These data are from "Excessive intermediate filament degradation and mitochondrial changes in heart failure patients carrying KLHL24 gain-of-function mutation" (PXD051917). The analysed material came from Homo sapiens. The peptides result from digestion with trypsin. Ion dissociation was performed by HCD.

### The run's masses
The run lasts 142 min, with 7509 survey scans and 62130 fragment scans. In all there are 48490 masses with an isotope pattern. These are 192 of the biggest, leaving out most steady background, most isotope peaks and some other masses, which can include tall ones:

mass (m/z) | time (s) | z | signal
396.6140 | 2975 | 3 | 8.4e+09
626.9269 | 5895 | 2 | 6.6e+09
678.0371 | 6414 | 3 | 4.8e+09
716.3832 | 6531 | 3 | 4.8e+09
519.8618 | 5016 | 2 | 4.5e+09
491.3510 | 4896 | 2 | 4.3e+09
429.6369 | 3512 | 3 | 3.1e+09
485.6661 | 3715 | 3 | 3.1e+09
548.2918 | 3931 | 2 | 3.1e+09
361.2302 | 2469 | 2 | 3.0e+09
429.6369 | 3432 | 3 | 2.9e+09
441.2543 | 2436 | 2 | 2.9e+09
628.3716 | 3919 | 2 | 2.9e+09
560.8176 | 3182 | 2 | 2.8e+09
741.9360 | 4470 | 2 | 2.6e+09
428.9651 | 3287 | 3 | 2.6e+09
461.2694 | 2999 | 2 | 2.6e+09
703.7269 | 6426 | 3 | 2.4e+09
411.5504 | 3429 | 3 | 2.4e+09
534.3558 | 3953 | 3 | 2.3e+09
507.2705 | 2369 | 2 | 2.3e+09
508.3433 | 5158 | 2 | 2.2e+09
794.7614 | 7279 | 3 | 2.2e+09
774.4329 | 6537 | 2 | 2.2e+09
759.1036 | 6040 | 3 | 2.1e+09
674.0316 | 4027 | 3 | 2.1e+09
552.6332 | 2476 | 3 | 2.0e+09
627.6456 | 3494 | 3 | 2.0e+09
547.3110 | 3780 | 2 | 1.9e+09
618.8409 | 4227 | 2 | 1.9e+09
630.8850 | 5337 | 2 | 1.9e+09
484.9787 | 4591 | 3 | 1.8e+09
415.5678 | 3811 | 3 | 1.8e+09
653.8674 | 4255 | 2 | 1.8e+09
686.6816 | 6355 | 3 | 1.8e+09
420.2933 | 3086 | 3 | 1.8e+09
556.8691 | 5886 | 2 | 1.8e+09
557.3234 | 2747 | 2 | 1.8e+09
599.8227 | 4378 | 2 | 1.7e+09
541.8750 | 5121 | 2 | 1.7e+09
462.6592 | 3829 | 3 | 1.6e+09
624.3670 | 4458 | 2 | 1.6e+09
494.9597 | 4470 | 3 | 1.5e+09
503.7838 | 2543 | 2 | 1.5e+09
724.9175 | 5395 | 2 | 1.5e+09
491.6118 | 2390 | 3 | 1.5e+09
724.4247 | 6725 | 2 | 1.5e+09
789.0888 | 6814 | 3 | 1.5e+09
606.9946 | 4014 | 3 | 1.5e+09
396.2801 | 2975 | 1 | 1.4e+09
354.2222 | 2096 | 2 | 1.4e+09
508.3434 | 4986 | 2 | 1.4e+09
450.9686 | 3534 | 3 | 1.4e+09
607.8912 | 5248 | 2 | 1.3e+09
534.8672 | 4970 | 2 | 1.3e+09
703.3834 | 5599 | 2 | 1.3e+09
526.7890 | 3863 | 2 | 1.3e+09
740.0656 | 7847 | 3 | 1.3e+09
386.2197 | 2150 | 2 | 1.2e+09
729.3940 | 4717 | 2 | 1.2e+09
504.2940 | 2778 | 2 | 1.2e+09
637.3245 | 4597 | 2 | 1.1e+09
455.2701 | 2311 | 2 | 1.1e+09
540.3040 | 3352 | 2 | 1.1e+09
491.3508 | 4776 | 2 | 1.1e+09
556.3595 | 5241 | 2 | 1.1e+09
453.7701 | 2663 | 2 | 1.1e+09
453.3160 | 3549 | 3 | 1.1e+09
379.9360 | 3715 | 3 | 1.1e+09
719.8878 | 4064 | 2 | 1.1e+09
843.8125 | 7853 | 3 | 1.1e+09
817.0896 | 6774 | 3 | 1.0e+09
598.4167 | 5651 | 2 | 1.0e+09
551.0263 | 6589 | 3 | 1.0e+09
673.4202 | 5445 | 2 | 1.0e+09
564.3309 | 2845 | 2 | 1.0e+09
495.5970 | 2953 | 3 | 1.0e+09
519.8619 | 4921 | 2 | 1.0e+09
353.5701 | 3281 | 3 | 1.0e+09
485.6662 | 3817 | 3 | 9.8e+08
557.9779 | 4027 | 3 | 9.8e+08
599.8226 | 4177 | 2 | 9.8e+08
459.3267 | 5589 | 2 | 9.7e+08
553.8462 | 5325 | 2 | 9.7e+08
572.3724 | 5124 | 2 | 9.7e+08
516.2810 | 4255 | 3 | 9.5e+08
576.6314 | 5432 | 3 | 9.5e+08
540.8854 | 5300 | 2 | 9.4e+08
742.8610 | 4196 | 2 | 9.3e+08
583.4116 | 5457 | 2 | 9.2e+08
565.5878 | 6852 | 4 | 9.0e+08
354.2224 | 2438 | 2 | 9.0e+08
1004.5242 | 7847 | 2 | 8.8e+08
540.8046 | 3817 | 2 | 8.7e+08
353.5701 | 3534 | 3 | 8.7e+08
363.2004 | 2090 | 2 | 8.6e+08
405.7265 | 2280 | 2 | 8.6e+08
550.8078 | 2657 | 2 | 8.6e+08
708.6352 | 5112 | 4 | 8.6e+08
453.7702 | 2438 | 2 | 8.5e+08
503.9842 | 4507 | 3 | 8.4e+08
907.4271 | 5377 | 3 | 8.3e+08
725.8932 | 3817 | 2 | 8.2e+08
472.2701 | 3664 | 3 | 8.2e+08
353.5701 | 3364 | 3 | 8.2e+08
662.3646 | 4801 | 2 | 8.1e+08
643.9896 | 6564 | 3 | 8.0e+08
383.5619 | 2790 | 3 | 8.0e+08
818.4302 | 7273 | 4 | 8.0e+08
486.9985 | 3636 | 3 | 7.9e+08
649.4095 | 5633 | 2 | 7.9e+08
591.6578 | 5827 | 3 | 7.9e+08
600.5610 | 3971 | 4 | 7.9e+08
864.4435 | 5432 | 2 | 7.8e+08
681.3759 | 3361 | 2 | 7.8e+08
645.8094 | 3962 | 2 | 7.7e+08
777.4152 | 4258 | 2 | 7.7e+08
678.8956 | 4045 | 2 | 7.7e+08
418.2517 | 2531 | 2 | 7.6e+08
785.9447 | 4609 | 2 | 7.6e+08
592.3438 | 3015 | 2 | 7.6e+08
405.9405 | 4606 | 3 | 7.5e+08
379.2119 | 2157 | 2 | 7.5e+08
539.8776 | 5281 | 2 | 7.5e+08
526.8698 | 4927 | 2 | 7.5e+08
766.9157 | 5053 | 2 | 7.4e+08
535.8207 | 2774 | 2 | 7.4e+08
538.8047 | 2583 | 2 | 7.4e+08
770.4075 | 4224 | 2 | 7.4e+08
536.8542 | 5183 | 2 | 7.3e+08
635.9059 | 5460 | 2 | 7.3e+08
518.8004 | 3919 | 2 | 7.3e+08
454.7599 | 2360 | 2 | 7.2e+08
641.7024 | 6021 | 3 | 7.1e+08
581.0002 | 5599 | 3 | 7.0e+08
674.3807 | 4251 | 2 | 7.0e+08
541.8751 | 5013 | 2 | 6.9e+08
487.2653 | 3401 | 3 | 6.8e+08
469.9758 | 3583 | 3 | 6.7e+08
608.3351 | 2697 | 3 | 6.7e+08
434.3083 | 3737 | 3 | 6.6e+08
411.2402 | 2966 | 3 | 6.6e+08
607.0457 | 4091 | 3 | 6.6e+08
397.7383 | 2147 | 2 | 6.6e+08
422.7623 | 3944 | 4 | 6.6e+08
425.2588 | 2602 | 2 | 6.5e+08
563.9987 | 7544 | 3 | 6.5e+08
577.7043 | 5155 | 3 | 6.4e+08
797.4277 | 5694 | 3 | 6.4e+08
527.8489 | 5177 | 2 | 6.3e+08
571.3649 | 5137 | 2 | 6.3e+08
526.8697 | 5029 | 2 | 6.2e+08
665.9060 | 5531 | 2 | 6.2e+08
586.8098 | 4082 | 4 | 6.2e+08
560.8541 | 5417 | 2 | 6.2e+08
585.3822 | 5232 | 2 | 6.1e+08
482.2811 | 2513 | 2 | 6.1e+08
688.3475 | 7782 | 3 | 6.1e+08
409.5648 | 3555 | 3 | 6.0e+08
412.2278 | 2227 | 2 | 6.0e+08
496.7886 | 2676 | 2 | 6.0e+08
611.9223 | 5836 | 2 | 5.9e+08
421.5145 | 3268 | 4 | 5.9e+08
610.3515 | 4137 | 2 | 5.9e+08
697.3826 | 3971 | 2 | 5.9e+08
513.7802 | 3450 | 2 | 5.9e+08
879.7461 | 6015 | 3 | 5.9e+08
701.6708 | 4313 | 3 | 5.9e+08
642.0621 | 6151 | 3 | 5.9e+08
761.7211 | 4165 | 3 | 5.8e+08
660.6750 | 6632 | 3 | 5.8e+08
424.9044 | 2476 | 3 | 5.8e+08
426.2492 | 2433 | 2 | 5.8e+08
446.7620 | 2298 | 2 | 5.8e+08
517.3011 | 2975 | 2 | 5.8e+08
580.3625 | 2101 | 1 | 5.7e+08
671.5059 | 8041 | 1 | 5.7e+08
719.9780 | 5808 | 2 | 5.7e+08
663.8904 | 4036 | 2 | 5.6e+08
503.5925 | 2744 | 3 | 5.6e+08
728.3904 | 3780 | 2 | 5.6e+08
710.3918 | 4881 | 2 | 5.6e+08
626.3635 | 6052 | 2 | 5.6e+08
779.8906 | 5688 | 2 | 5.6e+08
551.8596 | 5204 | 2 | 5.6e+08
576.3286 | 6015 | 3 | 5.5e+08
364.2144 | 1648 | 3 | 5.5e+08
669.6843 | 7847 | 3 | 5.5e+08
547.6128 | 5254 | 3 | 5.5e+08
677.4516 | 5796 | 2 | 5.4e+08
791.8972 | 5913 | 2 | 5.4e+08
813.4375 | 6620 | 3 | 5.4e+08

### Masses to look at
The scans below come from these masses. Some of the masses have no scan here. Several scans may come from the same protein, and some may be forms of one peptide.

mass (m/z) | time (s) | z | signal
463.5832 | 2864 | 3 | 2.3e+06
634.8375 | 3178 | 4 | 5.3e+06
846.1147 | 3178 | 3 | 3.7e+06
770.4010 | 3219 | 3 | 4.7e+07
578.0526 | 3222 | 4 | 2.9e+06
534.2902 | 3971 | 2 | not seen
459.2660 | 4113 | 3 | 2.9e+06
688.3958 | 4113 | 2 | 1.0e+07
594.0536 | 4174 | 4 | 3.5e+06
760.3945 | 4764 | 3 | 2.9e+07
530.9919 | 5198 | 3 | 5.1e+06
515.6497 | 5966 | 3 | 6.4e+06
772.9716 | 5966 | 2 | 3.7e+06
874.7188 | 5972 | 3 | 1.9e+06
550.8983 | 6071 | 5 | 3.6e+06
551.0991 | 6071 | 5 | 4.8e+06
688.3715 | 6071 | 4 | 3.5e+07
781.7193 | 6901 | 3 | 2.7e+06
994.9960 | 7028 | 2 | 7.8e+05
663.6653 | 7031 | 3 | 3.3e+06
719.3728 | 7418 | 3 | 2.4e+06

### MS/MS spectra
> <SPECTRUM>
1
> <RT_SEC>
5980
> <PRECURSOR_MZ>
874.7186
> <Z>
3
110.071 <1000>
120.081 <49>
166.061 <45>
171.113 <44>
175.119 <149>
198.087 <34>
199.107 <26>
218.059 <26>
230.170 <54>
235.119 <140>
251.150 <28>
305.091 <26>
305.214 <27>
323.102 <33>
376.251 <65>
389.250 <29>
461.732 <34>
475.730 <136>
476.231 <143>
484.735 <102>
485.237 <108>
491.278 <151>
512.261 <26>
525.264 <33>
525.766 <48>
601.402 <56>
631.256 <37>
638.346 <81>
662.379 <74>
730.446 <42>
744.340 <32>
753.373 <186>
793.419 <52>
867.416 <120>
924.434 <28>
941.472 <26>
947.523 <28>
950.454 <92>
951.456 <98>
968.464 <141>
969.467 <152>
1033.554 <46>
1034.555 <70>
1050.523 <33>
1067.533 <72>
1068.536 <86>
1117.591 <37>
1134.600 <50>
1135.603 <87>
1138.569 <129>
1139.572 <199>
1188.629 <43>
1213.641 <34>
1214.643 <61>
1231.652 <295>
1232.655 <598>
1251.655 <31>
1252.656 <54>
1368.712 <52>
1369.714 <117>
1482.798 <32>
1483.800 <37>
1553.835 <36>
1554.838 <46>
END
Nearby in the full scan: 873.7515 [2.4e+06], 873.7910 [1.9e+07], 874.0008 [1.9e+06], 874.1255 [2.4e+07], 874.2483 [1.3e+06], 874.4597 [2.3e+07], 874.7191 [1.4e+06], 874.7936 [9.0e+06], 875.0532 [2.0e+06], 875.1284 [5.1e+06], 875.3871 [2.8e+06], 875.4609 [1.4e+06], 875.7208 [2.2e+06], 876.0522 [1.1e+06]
Best hit: (tmtpro)-NTAAMVC(cam)SLENRDEC(cam)LMC(cam)GS - fairly high
Fragment matches: y3-18 (305.091), cleaved tag (305.214), y3 (323.102), b4 (662.379), b5 (793.419)

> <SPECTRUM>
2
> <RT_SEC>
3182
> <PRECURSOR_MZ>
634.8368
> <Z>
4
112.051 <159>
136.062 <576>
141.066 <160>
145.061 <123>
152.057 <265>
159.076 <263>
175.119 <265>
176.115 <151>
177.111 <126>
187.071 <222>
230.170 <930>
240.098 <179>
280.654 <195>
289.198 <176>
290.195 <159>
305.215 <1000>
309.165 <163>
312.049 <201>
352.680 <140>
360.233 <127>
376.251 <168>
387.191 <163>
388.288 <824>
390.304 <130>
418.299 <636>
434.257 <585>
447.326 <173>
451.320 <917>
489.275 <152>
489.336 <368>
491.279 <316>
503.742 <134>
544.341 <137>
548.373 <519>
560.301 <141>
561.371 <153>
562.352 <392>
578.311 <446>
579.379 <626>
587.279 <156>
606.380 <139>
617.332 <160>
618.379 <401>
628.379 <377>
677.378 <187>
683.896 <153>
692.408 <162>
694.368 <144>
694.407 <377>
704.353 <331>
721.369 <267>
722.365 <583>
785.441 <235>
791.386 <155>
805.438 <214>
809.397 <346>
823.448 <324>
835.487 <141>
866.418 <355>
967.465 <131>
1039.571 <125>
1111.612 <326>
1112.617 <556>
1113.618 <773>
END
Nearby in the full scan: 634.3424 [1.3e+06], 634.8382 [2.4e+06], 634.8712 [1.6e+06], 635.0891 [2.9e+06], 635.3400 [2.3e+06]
Best hit: (tmtpro)-EGSGSSGTGEQK(tmtpro)EDQK(tmtpro) - high
Fragment matches: y2^2 (290.195), cleaved tag (305.215), b1 (434.257), y1 (451.320), b2 (491.279), b3-18 (560.301), y2-18 (561.371), y2-17 (562.352), b3 (578.311), y2 (579.379), y5^2 (628.379), y3-17 (677.378), y6-17^2 (683.896), y6^2 (692.408), a5 (694.368), y3 (694.407), b5-18 (704.353), b5 (722.365), y8^2 (785.441), b6-18 (791.386), y4-18 (805.438), b6 (809.397), y4 (823.448), b7 (866.418), b8 (967.465)

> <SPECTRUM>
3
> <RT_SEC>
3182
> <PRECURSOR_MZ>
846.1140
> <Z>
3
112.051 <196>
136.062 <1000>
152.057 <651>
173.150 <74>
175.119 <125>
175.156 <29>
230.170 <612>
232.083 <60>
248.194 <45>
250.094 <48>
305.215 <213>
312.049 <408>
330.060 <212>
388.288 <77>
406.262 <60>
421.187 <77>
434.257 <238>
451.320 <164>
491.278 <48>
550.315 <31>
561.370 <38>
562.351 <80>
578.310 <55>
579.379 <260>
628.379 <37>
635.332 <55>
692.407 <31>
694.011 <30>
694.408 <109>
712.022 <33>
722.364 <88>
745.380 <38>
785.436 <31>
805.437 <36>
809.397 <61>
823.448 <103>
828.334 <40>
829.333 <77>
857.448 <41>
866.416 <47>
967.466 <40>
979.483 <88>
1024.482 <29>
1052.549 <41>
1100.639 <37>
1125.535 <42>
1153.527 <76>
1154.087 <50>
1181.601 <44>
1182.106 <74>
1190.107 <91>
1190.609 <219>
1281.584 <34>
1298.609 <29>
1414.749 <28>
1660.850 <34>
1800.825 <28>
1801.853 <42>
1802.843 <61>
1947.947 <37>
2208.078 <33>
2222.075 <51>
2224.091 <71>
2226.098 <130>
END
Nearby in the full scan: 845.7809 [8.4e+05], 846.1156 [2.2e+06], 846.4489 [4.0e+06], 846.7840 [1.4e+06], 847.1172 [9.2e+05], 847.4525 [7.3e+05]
Same neutral mass as scan 2, in a different charge state and at about the same time. The peaks in common include that scan's b8, y1, y2, y3, y4, y5^2, y6^2 and y8^2.
Best hit: (tmtpro)-EGSGSSGTGEQK(tmtpro)EDQK(tmtpro) - high
Fragment matches: cleaved tag (305.215), a1 (406.262), b1 (434.257), y1 (451.320), b2 (491.278), a3 (550.315), y2-18 (561.370), y2-17 (562.351), b3 (578.310), y2 (579.379), y5^2 (628.379), b4 (635.332), y6^2 (692.407), y3 (694.408), b5 (722.364), y8^2 (785.436), y4-18 (805.437), b6 (809.397), y4 (823.448), b12^2 (857.448), b7 (866.416), b8 (967.466), b14^2 (979.483), b9 (1024.482), a10 (1125.535), b10 (1153.527), b11 (1281.584)

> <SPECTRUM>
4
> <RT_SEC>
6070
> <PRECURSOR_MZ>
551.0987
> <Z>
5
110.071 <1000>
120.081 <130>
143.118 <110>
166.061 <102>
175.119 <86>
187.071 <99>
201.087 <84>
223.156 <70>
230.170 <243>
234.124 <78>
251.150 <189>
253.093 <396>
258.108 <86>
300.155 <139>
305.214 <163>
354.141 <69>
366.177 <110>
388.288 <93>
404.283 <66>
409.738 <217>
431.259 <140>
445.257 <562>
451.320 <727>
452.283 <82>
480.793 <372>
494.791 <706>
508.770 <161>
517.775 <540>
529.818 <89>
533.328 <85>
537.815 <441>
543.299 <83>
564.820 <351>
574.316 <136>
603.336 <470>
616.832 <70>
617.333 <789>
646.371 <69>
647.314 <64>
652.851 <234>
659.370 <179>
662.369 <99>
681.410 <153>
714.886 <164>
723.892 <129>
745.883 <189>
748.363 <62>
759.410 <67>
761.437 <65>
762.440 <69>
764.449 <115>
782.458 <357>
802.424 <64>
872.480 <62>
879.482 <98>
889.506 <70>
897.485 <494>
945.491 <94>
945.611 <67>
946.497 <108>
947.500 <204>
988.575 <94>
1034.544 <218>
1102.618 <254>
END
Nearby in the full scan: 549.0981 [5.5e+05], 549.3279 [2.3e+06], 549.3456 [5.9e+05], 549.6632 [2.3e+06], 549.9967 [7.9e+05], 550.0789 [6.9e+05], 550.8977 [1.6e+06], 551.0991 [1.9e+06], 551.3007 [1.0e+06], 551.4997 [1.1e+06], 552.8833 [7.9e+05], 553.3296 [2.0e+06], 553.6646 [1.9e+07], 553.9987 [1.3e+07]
Best hit: (tmtpro)-ERVEAVNMAEGIIHDTETK(tmtpro) as its M+1 isotope - high
Fragment matches: immonium H (110.071), EG internal (187.071), EA internal (201.087), IH-28 internal (223.156), IH internal (251.150), HD internal (253.093), AEG internal (258.108), VEA internal (300.155), cleaved tag (305.214), HDT internal (354.141), IHD internal (366.177), b4^2 (409.738), b5^2 (445.257), y1 (451.320), b6^2 (494.791), y6-18^2 (508.770), y6^2 (517.775), b7-17^2 (543.299), y7^2 (574.316), b8^2 (617.333), b9^2 (652.851), y9^2 (659.370), y3 (681.410), y10-18^2 (714.886), y10^2 (723.892), b11^2 (745.883), y11^2 (759.410), y4-18 (764.449), y4 (782.458), b12^2 (802.424), b5-17 (872.480), y5-18 (879.482), b5 (889.506), y5 (897.485), b6 (988.575), y6 (1034.544), b7 (1102.618)

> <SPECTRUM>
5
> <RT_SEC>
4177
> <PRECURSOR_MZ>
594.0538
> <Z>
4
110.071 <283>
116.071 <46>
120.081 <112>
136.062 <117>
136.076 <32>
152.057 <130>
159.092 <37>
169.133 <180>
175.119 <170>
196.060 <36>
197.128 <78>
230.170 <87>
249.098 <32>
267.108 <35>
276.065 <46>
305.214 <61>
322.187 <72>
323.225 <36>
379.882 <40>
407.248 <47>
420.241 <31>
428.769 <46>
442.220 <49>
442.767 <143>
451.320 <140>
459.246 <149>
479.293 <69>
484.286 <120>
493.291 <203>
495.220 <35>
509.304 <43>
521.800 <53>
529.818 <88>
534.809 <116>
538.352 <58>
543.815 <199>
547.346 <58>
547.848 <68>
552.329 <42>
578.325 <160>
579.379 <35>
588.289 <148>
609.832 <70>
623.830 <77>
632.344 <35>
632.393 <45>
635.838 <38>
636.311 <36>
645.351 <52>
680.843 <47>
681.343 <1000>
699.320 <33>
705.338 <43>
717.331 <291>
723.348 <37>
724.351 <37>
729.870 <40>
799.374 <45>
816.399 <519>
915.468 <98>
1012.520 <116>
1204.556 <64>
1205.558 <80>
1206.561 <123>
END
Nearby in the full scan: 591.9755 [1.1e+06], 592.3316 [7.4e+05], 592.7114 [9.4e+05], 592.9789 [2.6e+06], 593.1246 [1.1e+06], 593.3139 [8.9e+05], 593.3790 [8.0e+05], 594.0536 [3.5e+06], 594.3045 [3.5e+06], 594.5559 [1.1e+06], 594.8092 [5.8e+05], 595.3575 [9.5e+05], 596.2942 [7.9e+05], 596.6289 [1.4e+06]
Best hit: (tmtpro)-RPPSAATTC(cam)DPVVEEHFR - high
Fragment matches: immonium H (110.071), immonium F (120.081), PV-28 internal (169.133), y1 (175.119), PV internal (197.128), EH-18 internal (249.098), EH internal (267.108), C(cam)D internal (276.065), cleaved tag (305.214), y2 (322.187), b5^2 (407.248), y3-17 (442.220), b6^2 (442.767), y3 (459.246), b7-18^2 (484.286), b7^2 (493.291), VEEH internal (495.220), b8-18^2 (534.809), b8^2 (543.815), y4 (588.289), b9^2 (623.830), b10^2 (681.343), y5-18 (699.320), y5 (717.331), b11^2 (729.870), y6-17 (799.374), y6 (816.399), y7 (915.468), y8 (1012.520)

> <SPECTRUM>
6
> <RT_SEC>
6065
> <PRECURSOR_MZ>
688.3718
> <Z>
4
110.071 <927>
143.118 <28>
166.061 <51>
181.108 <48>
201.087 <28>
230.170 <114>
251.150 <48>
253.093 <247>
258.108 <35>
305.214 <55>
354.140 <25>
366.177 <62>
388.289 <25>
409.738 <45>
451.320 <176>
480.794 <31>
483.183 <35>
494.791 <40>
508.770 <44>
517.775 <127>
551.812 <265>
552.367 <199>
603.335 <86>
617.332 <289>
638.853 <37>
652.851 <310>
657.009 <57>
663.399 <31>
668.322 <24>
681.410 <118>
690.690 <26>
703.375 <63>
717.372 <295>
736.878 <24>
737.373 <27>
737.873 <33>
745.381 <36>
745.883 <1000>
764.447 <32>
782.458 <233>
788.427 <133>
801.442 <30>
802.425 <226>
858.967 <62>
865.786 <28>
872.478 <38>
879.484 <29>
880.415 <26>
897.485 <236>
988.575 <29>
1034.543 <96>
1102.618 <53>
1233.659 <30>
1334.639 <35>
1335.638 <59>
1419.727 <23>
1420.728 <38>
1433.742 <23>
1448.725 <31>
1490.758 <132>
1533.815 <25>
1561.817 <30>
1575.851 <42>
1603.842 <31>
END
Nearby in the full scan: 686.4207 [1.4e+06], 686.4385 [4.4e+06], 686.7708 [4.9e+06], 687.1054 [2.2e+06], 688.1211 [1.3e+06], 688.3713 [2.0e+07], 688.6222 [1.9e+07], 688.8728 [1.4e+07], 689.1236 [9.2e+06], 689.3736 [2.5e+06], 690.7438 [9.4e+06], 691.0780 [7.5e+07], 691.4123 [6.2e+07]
Best hit: (tmtpro)-ERVEAVNMAEGIIHDTETK(tmtpro) - high
Fragment matches: immonium H (110.071), EA internal (201.087), IH internal (251.150), HD internal (253.093), AEG internal (258.108), cleaved tag (305.214), HDT internal (354.140), IHD internal (366.177), b4^2 (409.738), y1 (451.320), HDTE internal (483.183), b6^2 (494.791), y6-18^2 (508.770), y6^2 (517.775), b7^2 (551.812), y2 (552.367), b8^2 (617.332), b9^2 (652.851), b15^3 (657.009), y3-18 (663.399), y3 (681.410), b16^3 (690.690), b10^2 (717.372), b11-18^2 (736.878), b11-17^2 (737.373), b11-17^2 iso1 (737.873), b11^2 (745.883), y4-18 (764.447), y4 (782.458), b4-17 (801.442), b12^2 (802.425), b13^2 (858.967), b5-17 (872.478), y5 (897.485), b6 (988.575), y6 (1034.543), b7 (1102.618), b8 (1233.659), b10 (1433.742), b11 (1490.758), a12 (1575.851), b12 (1603.842)

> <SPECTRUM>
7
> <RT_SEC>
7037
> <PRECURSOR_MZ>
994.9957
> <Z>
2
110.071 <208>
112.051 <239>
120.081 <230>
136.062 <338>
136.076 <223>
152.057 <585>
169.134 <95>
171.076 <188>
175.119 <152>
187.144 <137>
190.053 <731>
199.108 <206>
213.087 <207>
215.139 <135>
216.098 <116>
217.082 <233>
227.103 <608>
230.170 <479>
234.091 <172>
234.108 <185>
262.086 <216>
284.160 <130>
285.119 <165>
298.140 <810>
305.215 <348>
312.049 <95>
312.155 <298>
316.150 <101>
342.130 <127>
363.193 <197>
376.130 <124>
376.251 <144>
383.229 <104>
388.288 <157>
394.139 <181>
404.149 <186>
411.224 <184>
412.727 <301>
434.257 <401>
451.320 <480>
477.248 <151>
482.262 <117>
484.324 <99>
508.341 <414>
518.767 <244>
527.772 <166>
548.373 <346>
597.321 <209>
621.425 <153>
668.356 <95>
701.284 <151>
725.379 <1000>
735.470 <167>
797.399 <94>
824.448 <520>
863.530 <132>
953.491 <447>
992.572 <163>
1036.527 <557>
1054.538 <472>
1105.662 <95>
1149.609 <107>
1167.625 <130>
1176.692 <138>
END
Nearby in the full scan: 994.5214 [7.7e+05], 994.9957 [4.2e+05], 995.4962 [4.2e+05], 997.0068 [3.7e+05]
Best hit: (tmtpro)-EYQVETIVDTLC(cam)TN - high
Fragment matches: immonium Y (136.076), y2-18 (216.098), y2-17 (217.082), y2 (234.108), VDT-18 internal (298.140), cleaved tag (305.215), VDT internal (316.150), y3-18 (376.130), y3 (394.139), b1 (434.257), b2 (597.321), b3 (725.379), b4 (824.448), b5 (953.491), b6-18 (1036.527), b6 (1054.538), b7-18 (1149.609), b7 (1167.625)

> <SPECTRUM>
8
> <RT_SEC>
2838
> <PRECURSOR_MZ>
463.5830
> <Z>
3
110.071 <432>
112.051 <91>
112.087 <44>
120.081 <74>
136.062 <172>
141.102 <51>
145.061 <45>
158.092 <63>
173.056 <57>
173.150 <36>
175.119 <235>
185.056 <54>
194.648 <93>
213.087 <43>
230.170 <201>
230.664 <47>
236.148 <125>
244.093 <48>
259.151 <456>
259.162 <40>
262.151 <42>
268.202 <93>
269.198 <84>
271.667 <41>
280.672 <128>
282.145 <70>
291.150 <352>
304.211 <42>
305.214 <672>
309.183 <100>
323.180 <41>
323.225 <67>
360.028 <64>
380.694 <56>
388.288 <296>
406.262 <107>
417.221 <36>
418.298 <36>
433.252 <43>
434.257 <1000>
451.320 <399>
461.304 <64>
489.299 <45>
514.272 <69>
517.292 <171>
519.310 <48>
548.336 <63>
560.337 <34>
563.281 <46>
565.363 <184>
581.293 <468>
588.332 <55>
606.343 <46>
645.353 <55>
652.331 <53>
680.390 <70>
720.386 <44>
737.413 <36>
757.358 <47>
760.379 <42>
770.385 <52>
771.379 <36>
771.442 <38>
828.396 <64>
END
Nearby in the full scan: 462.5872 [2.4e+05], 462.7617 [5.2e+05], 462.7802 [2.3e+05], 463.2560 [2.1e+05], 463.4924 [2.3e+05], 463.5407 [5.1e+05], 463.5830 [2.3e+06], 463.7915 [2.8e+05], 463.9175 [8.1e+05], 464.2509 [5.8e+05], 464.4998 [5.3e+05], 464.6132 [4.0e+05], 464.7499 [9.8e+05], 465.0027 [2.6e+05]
Best hit: (tmtpro)-EM(ox)AGDNK(tmtpro) - high
Fragment matches: AGD internal (244.093), cleaved tag (305.214), a1 (406.262), b1 (434.257), y1 (451.320), b2-64 (517.292), y2-17 (548.336), b2-18 (563.281), y2 (565.363), b2 (581.293), b3-64 (588.332), b4-64 (645.353), b3 (652.331), y3 (680.390), y4-17 (720.386), y4 (737.413), b5-64 (760.379)

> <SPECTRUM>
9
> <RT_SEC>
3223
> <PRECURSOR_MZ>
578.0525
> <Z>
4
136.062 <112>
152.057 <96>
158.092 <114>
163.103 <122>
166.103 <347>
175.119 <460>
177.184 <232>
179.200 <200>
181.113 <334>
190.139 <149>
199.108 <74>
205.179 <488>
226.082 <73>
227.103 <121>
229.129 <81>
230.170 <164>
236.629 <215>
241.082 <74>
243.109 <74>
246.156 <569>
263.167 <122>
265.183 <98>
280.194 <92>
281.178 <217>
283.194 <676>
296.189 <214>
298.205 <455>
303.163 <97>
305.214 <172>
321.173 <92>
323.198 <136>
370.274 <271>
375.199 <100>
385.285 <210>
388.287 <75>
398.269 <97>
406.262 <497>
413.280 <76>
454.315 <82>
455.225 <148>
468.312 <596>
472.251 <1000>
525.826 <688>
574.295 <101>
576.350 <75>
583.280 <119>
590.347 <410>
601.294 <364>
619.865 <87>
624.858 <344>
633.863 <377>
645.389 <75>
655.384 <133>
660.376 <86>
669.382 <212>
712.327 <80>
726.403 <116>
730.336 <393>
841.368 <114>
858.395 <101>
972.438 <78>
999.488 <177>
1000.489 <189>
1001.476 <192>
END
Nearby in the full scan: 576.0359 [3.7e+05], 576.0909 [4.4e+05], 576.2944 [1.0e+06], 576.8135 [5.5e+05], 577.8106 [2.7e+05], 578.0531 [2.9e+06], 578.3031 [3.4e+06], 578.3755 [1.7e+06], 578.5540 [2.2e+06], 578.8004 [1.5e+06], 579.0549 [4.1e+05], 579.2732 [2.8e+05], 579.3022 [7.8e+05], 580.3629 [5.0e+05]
Best hit: (tmtpro)-TPK(tmtpro)DESANQEEPEAR - high
Fragment matches: y1-17 (158.092), y1 (175.119), EP-28 internal (199.108), EP internal (227.103), y2-17 (229.129), y4^2 (236.629), NQ internal (243.109), y2 (246.156), cleaved tag (305.214), y3 (375.199), b1 (406.262), y4-17 (455.225), b3^2 (468.312), y4 (472.251), b4^2 (525.826), y5-18 (583.280), b5^2 (590.347), y5 (601.294), b6-18^2 (624.858), b6^2 (633.863), PK(tmtpro)D internal (645.389), b7-18^2 (660.376), b7^2 (669.382), y6-18 (712.327), b8^2 (726.403), y6 (730.336), y7-17 (841.368), y7 (858.395), y8 (972.438)

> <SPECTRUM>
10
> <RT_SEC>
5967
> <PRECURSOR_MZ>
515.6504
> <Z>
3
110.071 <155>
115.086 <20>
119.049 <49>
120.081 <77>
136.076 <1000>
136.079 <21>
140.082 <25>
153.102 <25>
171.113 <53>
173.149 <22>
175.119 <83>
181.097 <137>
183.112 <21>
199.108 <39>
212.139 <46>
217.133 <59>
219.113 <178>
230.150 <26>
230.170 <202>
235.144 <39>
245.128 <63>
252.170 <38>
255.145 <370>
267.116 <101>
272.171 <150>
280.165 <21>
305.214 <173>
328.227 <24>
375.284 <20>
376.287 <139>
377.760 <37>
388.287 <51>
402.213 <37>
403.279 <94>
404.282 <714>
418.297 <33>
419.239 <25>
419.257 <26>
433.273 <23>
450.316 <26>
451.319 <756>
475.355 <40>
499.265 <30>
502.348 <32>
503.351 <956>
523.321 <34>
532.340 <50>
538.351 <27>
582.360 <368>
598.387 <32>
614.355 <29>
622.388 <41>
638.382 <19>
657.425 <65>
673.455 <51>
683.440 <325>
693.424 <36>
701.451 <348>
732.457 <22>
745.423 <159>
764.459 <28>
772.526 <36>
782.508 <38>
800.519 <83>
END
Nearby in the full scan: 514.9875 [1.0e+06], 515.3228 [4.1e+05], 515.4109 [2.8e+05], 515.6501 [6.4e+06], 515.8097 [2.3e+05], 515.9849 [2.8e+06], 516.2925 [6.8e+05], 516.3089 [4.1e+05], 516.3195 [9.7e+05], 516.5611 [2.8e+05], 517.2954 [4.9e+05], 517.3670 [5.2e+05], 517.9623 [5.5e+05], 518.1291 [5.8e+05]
Best hit: (tmtpro)-VVPTVYMK(tmtpro) - high
Fragment matches: immonium Y (136.076), PT-28 internal (171.113), PT-18 internal (181.097), PT internal (199.108), cleaved tag (305.214), a1 (376.287), b1 (404.282), y1 (451.319), a2 (475.355), b2 (503.351), y2 (582.360), a4 (673.455), b4-18 (683.440), b4 (701.451), y3 (745.423), a5 (772.526), b5-18 (782.508), b5 (800.519)

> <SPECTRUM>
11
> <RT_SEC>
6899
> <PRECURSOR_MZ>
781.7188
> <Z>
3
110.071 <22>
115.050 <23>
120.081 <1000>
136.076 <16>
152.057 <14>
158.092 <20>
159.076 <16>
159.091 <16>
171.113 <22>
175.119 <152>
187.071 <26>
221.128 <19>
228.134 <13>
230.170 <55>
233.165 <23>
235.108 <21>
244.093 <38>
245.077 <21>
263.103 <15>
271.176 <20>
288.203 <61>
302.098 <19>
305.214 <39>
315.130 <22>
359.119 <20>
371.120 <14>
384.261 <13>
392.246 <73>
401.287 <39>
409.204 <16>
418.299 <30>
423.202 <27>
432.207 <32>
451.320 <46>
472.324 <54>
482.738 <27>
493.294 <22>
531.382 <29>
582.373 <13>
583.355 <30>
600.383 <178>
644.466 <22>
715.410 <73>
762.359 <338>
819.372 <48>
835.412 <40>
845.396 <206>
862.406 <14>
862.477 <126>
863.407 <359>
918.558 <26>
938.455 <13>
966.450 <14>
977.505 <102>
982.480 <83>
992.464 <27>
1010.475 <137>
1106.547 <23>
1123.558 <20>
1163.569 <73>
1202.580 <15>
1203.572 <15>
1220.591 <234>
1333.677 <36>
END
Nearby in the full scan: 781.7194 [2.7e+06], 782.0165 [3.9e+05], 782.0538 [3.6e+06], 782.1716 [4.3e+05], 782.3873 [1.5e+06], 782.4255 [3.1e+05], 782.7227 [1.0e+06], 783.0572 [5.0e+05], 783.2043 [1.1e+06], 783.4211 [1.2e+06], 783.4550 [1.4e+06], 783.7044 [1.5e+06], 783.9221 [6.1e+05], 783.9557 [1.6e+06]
Best hit: (tmtpro)-STN(-nh3)GDTFLGGEDFDQALLR - medium
Fragment matches: GG internal (115.050), immonium F (120.081), y1-17 (158.092), GE-28 internal (159.076), LG internal (171.113), y1 (175.119), GE internal (187.071), LGG internal (228.134), DF-28 internal (235.108), DQ internal (244.093), ED internal (245.077), DF internal (263.103), y2-17 (271.176), y2 (288.203), GED internal (302.098), cleaved tag (305.214), DQA internal (315.130), GGED internal (359.119), TN(-nh3)GD internal (371.120), y3-17 (384.261), b1 (392.246), y3 (401.287), y4 (472.324), b2 (493.294), y5-17 (583.355), y5 (600.383), y6 (715.410), b5 (762.359), a6 (835.412), b6-18 (845.396), y7 (862.477), b6 (863.407), y8 (977.505), a7 (982.480), b7-18 (992.464), b7 (1010.475), y9 (1106.547), b8 (1123.558), y10 (1163.569), y11-18 (1202.580), y11-17 (1203.572), y11 (1220.591), y12 (1333.677)

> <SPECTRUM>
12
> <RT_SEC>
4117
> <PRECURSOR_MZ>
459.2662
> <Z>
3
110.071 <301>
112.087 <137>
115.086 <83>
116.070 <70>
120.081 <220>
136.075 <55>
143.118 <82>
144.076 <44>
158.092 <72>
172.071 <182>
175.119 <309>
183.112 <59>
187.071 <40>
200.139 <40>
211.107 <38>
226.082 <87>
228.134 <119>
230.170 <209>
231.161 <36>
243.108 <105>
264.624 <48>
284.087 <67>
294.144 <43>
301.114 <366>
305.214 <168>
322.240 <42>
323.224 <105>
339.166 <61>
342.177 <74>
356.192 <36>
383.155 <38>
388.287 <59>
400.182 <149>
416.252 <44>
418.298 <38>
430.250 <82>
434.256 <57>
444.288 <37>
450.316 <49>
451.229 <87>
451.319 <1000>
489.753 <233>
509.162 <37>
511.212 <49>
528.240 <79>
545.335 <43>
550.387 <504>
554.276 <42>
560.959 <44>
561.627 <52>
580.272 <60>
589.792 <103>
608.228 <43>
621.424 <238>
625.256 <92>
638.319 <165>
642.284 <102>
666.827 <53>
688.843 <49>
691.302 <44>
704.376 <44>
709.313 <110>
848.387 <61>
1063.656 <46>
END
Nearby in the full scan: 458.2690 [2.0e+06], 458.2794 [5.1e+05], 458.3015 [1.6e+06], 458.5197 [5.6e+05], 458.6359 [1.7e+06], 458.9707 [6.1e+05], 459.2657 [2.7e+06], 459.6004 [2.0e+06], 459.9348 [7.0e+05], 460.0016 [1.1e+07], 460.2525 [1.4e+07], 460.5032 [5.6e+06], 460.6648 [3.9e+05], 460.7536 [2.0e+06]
Best hit: NGEVQNLAVK(tmtpro) - high
Fragment matches: a2 (144.076), b2 (172.071), GE internal (187.071), VQ-28 internal (200.139), VQ internal (228.134), QN internal (243.108), b3-17 (284.087), b3 (301.114), cleaved tag (305.214), VQN internal (342.177), QNL internal (356.192), b4-17 (383.155), b4 (400.182), y1 (451.319), b5-17 (511.212), b5 (528.240), y2 (550.387), y3 (621.424), b6-17 (625.256), b6 (642.284)

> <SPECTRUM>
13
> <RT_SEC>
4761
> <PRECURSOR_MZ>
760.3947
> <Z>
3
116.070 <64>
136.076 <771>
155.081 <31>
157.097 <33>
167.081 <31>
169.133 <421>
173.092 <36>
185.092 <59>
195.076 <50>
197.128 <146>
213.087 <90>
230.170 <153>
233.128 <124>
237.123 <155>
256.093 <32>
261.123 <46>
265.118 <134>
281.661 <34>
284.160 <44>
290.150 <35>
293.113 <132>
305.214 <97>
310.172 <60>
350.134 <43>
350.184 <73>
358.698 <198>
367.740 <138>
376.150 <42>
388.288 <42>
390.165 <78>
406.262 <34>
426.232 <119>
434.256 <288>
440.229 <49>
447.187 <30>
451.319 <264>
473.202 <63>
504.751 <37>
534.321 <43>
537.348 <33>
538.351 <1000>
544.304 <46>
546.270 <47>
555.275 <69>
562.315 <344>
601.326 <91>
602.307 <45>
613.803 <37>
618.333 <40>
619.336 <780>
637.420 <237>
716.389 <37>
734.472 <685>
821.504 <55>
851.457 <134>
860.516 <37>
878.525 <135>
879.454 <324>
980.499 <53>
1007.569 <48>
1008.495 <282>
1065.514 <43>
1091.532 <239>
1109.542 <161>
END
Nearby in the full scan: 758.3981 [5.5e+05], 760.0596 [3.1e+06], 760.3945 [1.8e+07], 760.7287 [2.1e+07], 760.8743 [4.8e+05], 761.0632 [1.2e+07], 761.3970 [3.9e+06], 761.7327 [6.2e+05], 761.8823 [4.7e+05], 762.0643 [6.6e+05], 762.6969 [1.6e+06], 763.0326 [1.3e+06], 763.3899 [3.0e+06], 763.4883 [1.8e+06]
Best hit: (tmtpro)-EQGPYETYEGSPVSK(tmtpro) - high
Fragment matches: immonium Y (136.076), GP internal (155.081), SP-28 internal (157.097), SP-18 internal (167.081), PV-28 internal (169.133), SP internal (185.092), PV internal (197.128), PY-28 internal (233.128), TY-28 internal (237.123), PY internal (261.123), TY internal (265.118), SPV internal (284.160), YE internal (293.113), cleaved tag (305.214), YEG internal (350.134), y4^2 (367.740), PYE internal (390.165), a1 (406.262), b1 (434.256), GPYE internal (447.187), y1 (451.319), a2 (534.321), y2 (538.351), b2-18 (544.304), b2 (562.315), b3-18 (601.326), b3-17 (602.307), b3 (619.336), y3 (637.420), b4 (716.389), y4 (734.472), y5 (821.504), a5 (851.457), y6-18 (860.516), y6 (878.525), b5 (879.454), a6 (980.499), y7 (1007.569), b6 (1008.495), b7-18 (1091.532), b7 (1109.542)

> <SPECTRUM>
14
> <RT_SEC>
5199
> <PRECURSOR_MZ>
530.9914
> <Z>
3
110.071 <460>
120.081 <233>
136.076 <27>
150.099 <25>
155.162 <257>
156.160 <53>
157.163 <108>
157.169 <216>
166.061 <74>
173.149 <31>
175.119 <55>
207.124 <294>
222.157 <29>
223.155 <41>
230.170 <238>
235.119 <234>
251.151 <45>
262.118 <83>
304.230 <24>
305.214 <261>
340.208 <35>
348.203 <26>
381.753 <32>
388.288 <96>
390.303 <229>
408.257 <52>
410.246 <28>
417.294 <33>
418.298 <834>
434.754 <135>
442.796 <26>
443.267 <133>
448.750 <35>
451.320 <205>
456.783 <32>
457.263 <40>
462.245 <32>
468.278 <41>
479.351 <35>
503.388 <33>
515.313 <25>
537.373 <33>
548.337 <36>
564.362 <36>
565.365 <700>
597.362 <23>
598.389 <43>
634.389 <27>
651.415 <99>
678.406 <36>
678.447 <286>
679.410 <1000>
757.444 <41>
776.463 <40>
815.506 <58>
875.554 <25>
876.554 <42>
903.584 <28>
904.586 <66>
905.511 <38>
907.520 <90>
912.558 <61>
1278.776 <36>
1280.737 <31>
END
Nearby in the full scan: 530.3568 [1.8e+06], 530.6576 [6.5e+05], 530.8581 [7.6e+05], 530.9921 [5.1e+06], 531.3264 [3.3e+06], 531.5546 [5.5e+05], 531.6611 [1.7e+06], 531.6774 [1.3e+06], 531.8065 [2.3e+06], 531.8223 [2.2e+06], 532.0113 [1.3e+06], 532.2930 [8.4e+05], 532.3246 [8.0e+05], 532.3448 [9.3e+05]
Best hit: (tmtpro)-IFNPHLNK(tmtpro) - high
Fragment matches: immonium H (110.071), immonium F (120.081), PH-28 internal (207.124), HL-28 internal (223.155), PH internal (235.119), HL internal (251.151), FN internal (262.118), cleaved tag (305.214), PHL internal (348.203), a1 (390.303), y4^2 (408.257), b1 (418.298), b5-17^2 (448.750), y1 (451.320), y5^2 (456.783), b5^2 (457.263), NPHL internal (462.245), a2 (537.373), y2-17 (548.337), b2 (565.365), a3 (651.415), y3 (678.447), b3 (679.410), b4 (776.463), y4 (815.506), y5 (912.558)

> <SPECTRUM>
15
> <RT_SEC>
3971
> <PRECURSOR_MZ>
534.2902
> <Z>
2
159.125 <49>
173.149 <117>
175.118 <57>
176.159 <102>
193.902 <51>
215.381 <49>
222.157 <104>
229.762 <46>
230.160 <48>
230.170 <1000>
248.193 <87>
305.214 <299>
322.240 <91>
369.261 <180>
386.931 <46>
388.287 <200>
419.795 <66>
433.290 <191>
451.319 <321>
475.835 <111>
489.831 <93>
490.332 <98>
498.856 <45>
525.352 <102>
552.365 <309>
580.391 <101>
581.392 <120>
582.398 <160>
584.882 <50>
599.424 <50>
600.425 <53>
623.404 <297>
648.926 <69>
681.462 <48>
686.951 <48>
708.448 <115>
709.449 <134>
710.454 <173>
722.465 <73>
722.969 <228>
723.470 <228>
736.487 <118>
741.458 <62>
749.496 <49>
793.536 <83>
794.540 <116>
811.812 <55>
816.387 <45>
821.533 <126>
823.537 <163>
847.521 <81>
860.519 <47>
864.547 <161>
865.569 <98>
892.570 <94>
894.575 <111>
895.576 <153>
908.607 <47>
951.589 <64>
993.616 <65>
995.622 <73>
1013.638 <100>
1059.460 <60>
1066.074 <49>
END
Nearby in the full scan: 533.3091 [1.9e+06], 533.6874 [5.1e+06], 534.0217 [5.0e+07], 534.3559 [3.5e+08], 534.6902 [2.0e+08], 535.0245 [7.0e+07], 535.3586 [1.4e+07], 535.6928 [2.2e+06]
Best hit: no reliable match

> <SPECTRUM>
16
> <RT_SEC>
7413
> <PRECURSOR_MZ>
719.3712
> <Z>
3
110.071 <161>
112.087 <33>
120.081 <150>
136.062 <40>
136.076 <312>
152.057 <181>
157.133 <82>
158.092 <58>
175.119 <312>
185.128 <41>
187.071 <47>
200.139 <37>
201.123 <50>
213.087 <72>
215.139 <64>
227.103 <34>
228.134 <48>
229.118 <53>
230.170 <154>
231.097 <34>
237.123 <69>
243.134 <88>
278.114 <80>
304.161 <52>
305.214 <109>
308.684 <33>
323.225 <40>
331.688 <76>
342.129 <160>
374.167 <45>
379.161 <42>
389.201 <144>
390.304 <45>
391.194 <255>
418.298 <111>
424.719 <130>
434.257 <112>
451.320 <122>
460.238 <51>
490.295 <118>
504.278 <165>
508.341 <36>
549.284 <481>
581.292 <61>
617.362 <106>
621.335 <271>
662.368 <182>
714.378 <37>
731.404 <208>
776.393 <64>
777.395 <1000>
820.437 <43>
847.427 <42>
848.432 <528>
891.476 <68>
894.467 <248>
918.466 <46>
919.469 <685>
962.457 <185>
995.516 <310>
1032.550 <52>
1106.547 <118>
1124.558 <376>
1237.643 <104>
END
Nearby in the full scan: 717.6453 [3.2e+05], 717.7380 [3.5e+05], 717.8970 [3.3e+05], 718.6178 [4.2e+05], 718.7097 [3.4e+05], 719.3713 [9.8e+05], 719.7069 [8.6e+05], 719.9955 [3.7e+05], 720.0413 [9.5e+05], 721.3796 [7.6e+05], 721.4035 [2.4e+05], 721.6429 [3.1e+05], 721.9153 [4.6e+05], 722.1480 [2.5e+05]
Best hit: (tmtpro)-EDIDAAIETYNLLSER - high
Fragment matches: immonium R-17 (112.087), immonium Y (136.076), AI-28 internal (157.133), y1-17 (158.092), y1 (175.119), AI internal (185.128), DA internal (187.071), NL-28 internal (200.139), LS internal (201.123), ET-18 internal (213.087), IE-28 internal (215.139), NL internal (228.134), DI internal (229.118), ET internal (231.097), IE internal (243.134), YN internal (278.114), y2 (304.161), cleaved tag (305.214), y3-17 (374.167), TYN internal (379.161), y3 (391.194), b1 (434.257), y4 (504.278), b2 (549.284), y5 (617.362), b3 (662.368), y6-17 (714.378), y6 (731.404), b4 (777.395), a5 (820.437), b5 (848.432), a6 (891.476), y7 (894.467), b6 (919.469), y8 (995.516), b7 (1032.550), y9-18 (1106.547), y9 (1124.558), y10 (1237.643)

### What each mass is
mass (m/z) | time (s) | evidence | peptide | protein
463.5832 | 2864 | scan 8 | (tmtpro)-EM(ox)AGDNK(tmtpro) | HSPA9
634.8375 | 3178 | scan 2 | (tmtpro)-EGSGSSGTGEQK(tmtpro)EDQK(tmtpro) | HSPA9
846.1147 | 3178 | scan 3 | (tmtpro)-EGSGSSGTGEQK(tmtpro)EDQK(tmtpro) | HSPA9
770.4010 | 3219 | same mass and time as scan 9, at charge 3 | (tmtpro)-TPK(tmtpro)DESANQEEPEAR | VASP
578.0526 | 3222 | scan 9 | (tmtpro)-TPK(tmtpro)DESANQEEPEAR | VASP
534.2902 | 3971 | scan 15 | unknown | -
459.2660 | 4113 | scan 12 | NGEVQNLAVK(tmtpro) | CAND1 (or a close relative)
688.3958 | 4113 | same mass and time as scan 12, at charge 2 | NGEVQNLAVK(tmtpro) | CAND1 (or a close relative)
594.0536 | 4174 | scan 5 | (tmtpro)-RPPSAATTC(cam)DPVVEEHFR | VGLL4
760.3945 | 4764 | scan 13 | (tmtpro)-EQGPYETYEGSPVSK(tmtpro) | RRM1
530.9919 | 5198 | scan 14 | (tmtpro)-IFNPHLNK(tmtpro) | VGLL4
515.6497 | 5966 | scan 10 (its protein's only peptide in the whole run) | (tmtpro)-VVPTVYMK(tmtpro) | ERGIC3 (rests on one peptide)
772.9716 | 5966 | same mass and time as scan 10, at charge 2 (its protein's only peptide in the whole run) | (tmtpro)-VVPTVYMK(tmtpro) | ERGIC3 (rests on one peptide)
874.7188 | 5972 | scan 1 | (tmtpro)-NTAAMVC(cam)SLENRDEC(cam)LMC(cam)GS | RRM1
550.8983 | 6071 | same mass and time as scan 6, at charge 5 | (tmtpro)-ERVEAVNMAEGIIHDTETK(tmtpro) | HSPA9
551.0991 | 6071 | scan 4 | (tmtpro)-ERVEAVNMAEGIIHDTETK(tmtpro) as its M+1 isotope | HSPA9
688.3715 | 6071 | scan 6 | (tmtpro)-ERVEAVNMAEGIIHDTETK(tmtpro) | HSPA9
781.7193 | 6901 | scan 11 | (tmtpro)-STN(-nh3)GDTFLGGEDFDQALLR (uncertain) | HSPA9, if the peptide is right
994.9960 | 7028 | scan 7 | (tmtpro)-EYQVETIVDTLC(cam)TN | CAND1 (or a close relative)
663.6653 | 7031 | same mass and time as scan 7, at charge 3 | (tmtpro)-EYQVETIVDTLC(cam)TN | CAND1 (or a close relative)
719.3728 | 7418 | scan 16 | (tmtpro)-EDIDAAIETYNLLSER | RRM1

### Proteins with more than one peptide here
- Scans 1, 13 and 16: 3 peptides of Ribonucleoside-diphosphate reductase large subunit (RRM1, P23921). These scans cover residues 181-196, 549-563 and 773-792 of its 792 residues.
- Scans 2, 3, 4, 6 and 8: 3 peptides of Stress-70 protein, mitochondrial (HSPA9, P38646). These scans cover residues 492-498, 577-595 and 660-675 of its 679 residues. Scan 11 may belong here too.
- Scans 5 and 14: 2 peptides of Transcription cofactor vestigial-like protein 4 (VGLL4, Q14135). These scans cover residues 80-87 and 197-214 of its 290 residues.
- Scans 7 and 12: 2 peptides of Cullin-associated NEDD8-dissociated protein 1 (CAND1, Q86VP6). These scans cover residues 61-70 and 81-94 of its 1230 residues. Each could also come from a close relative.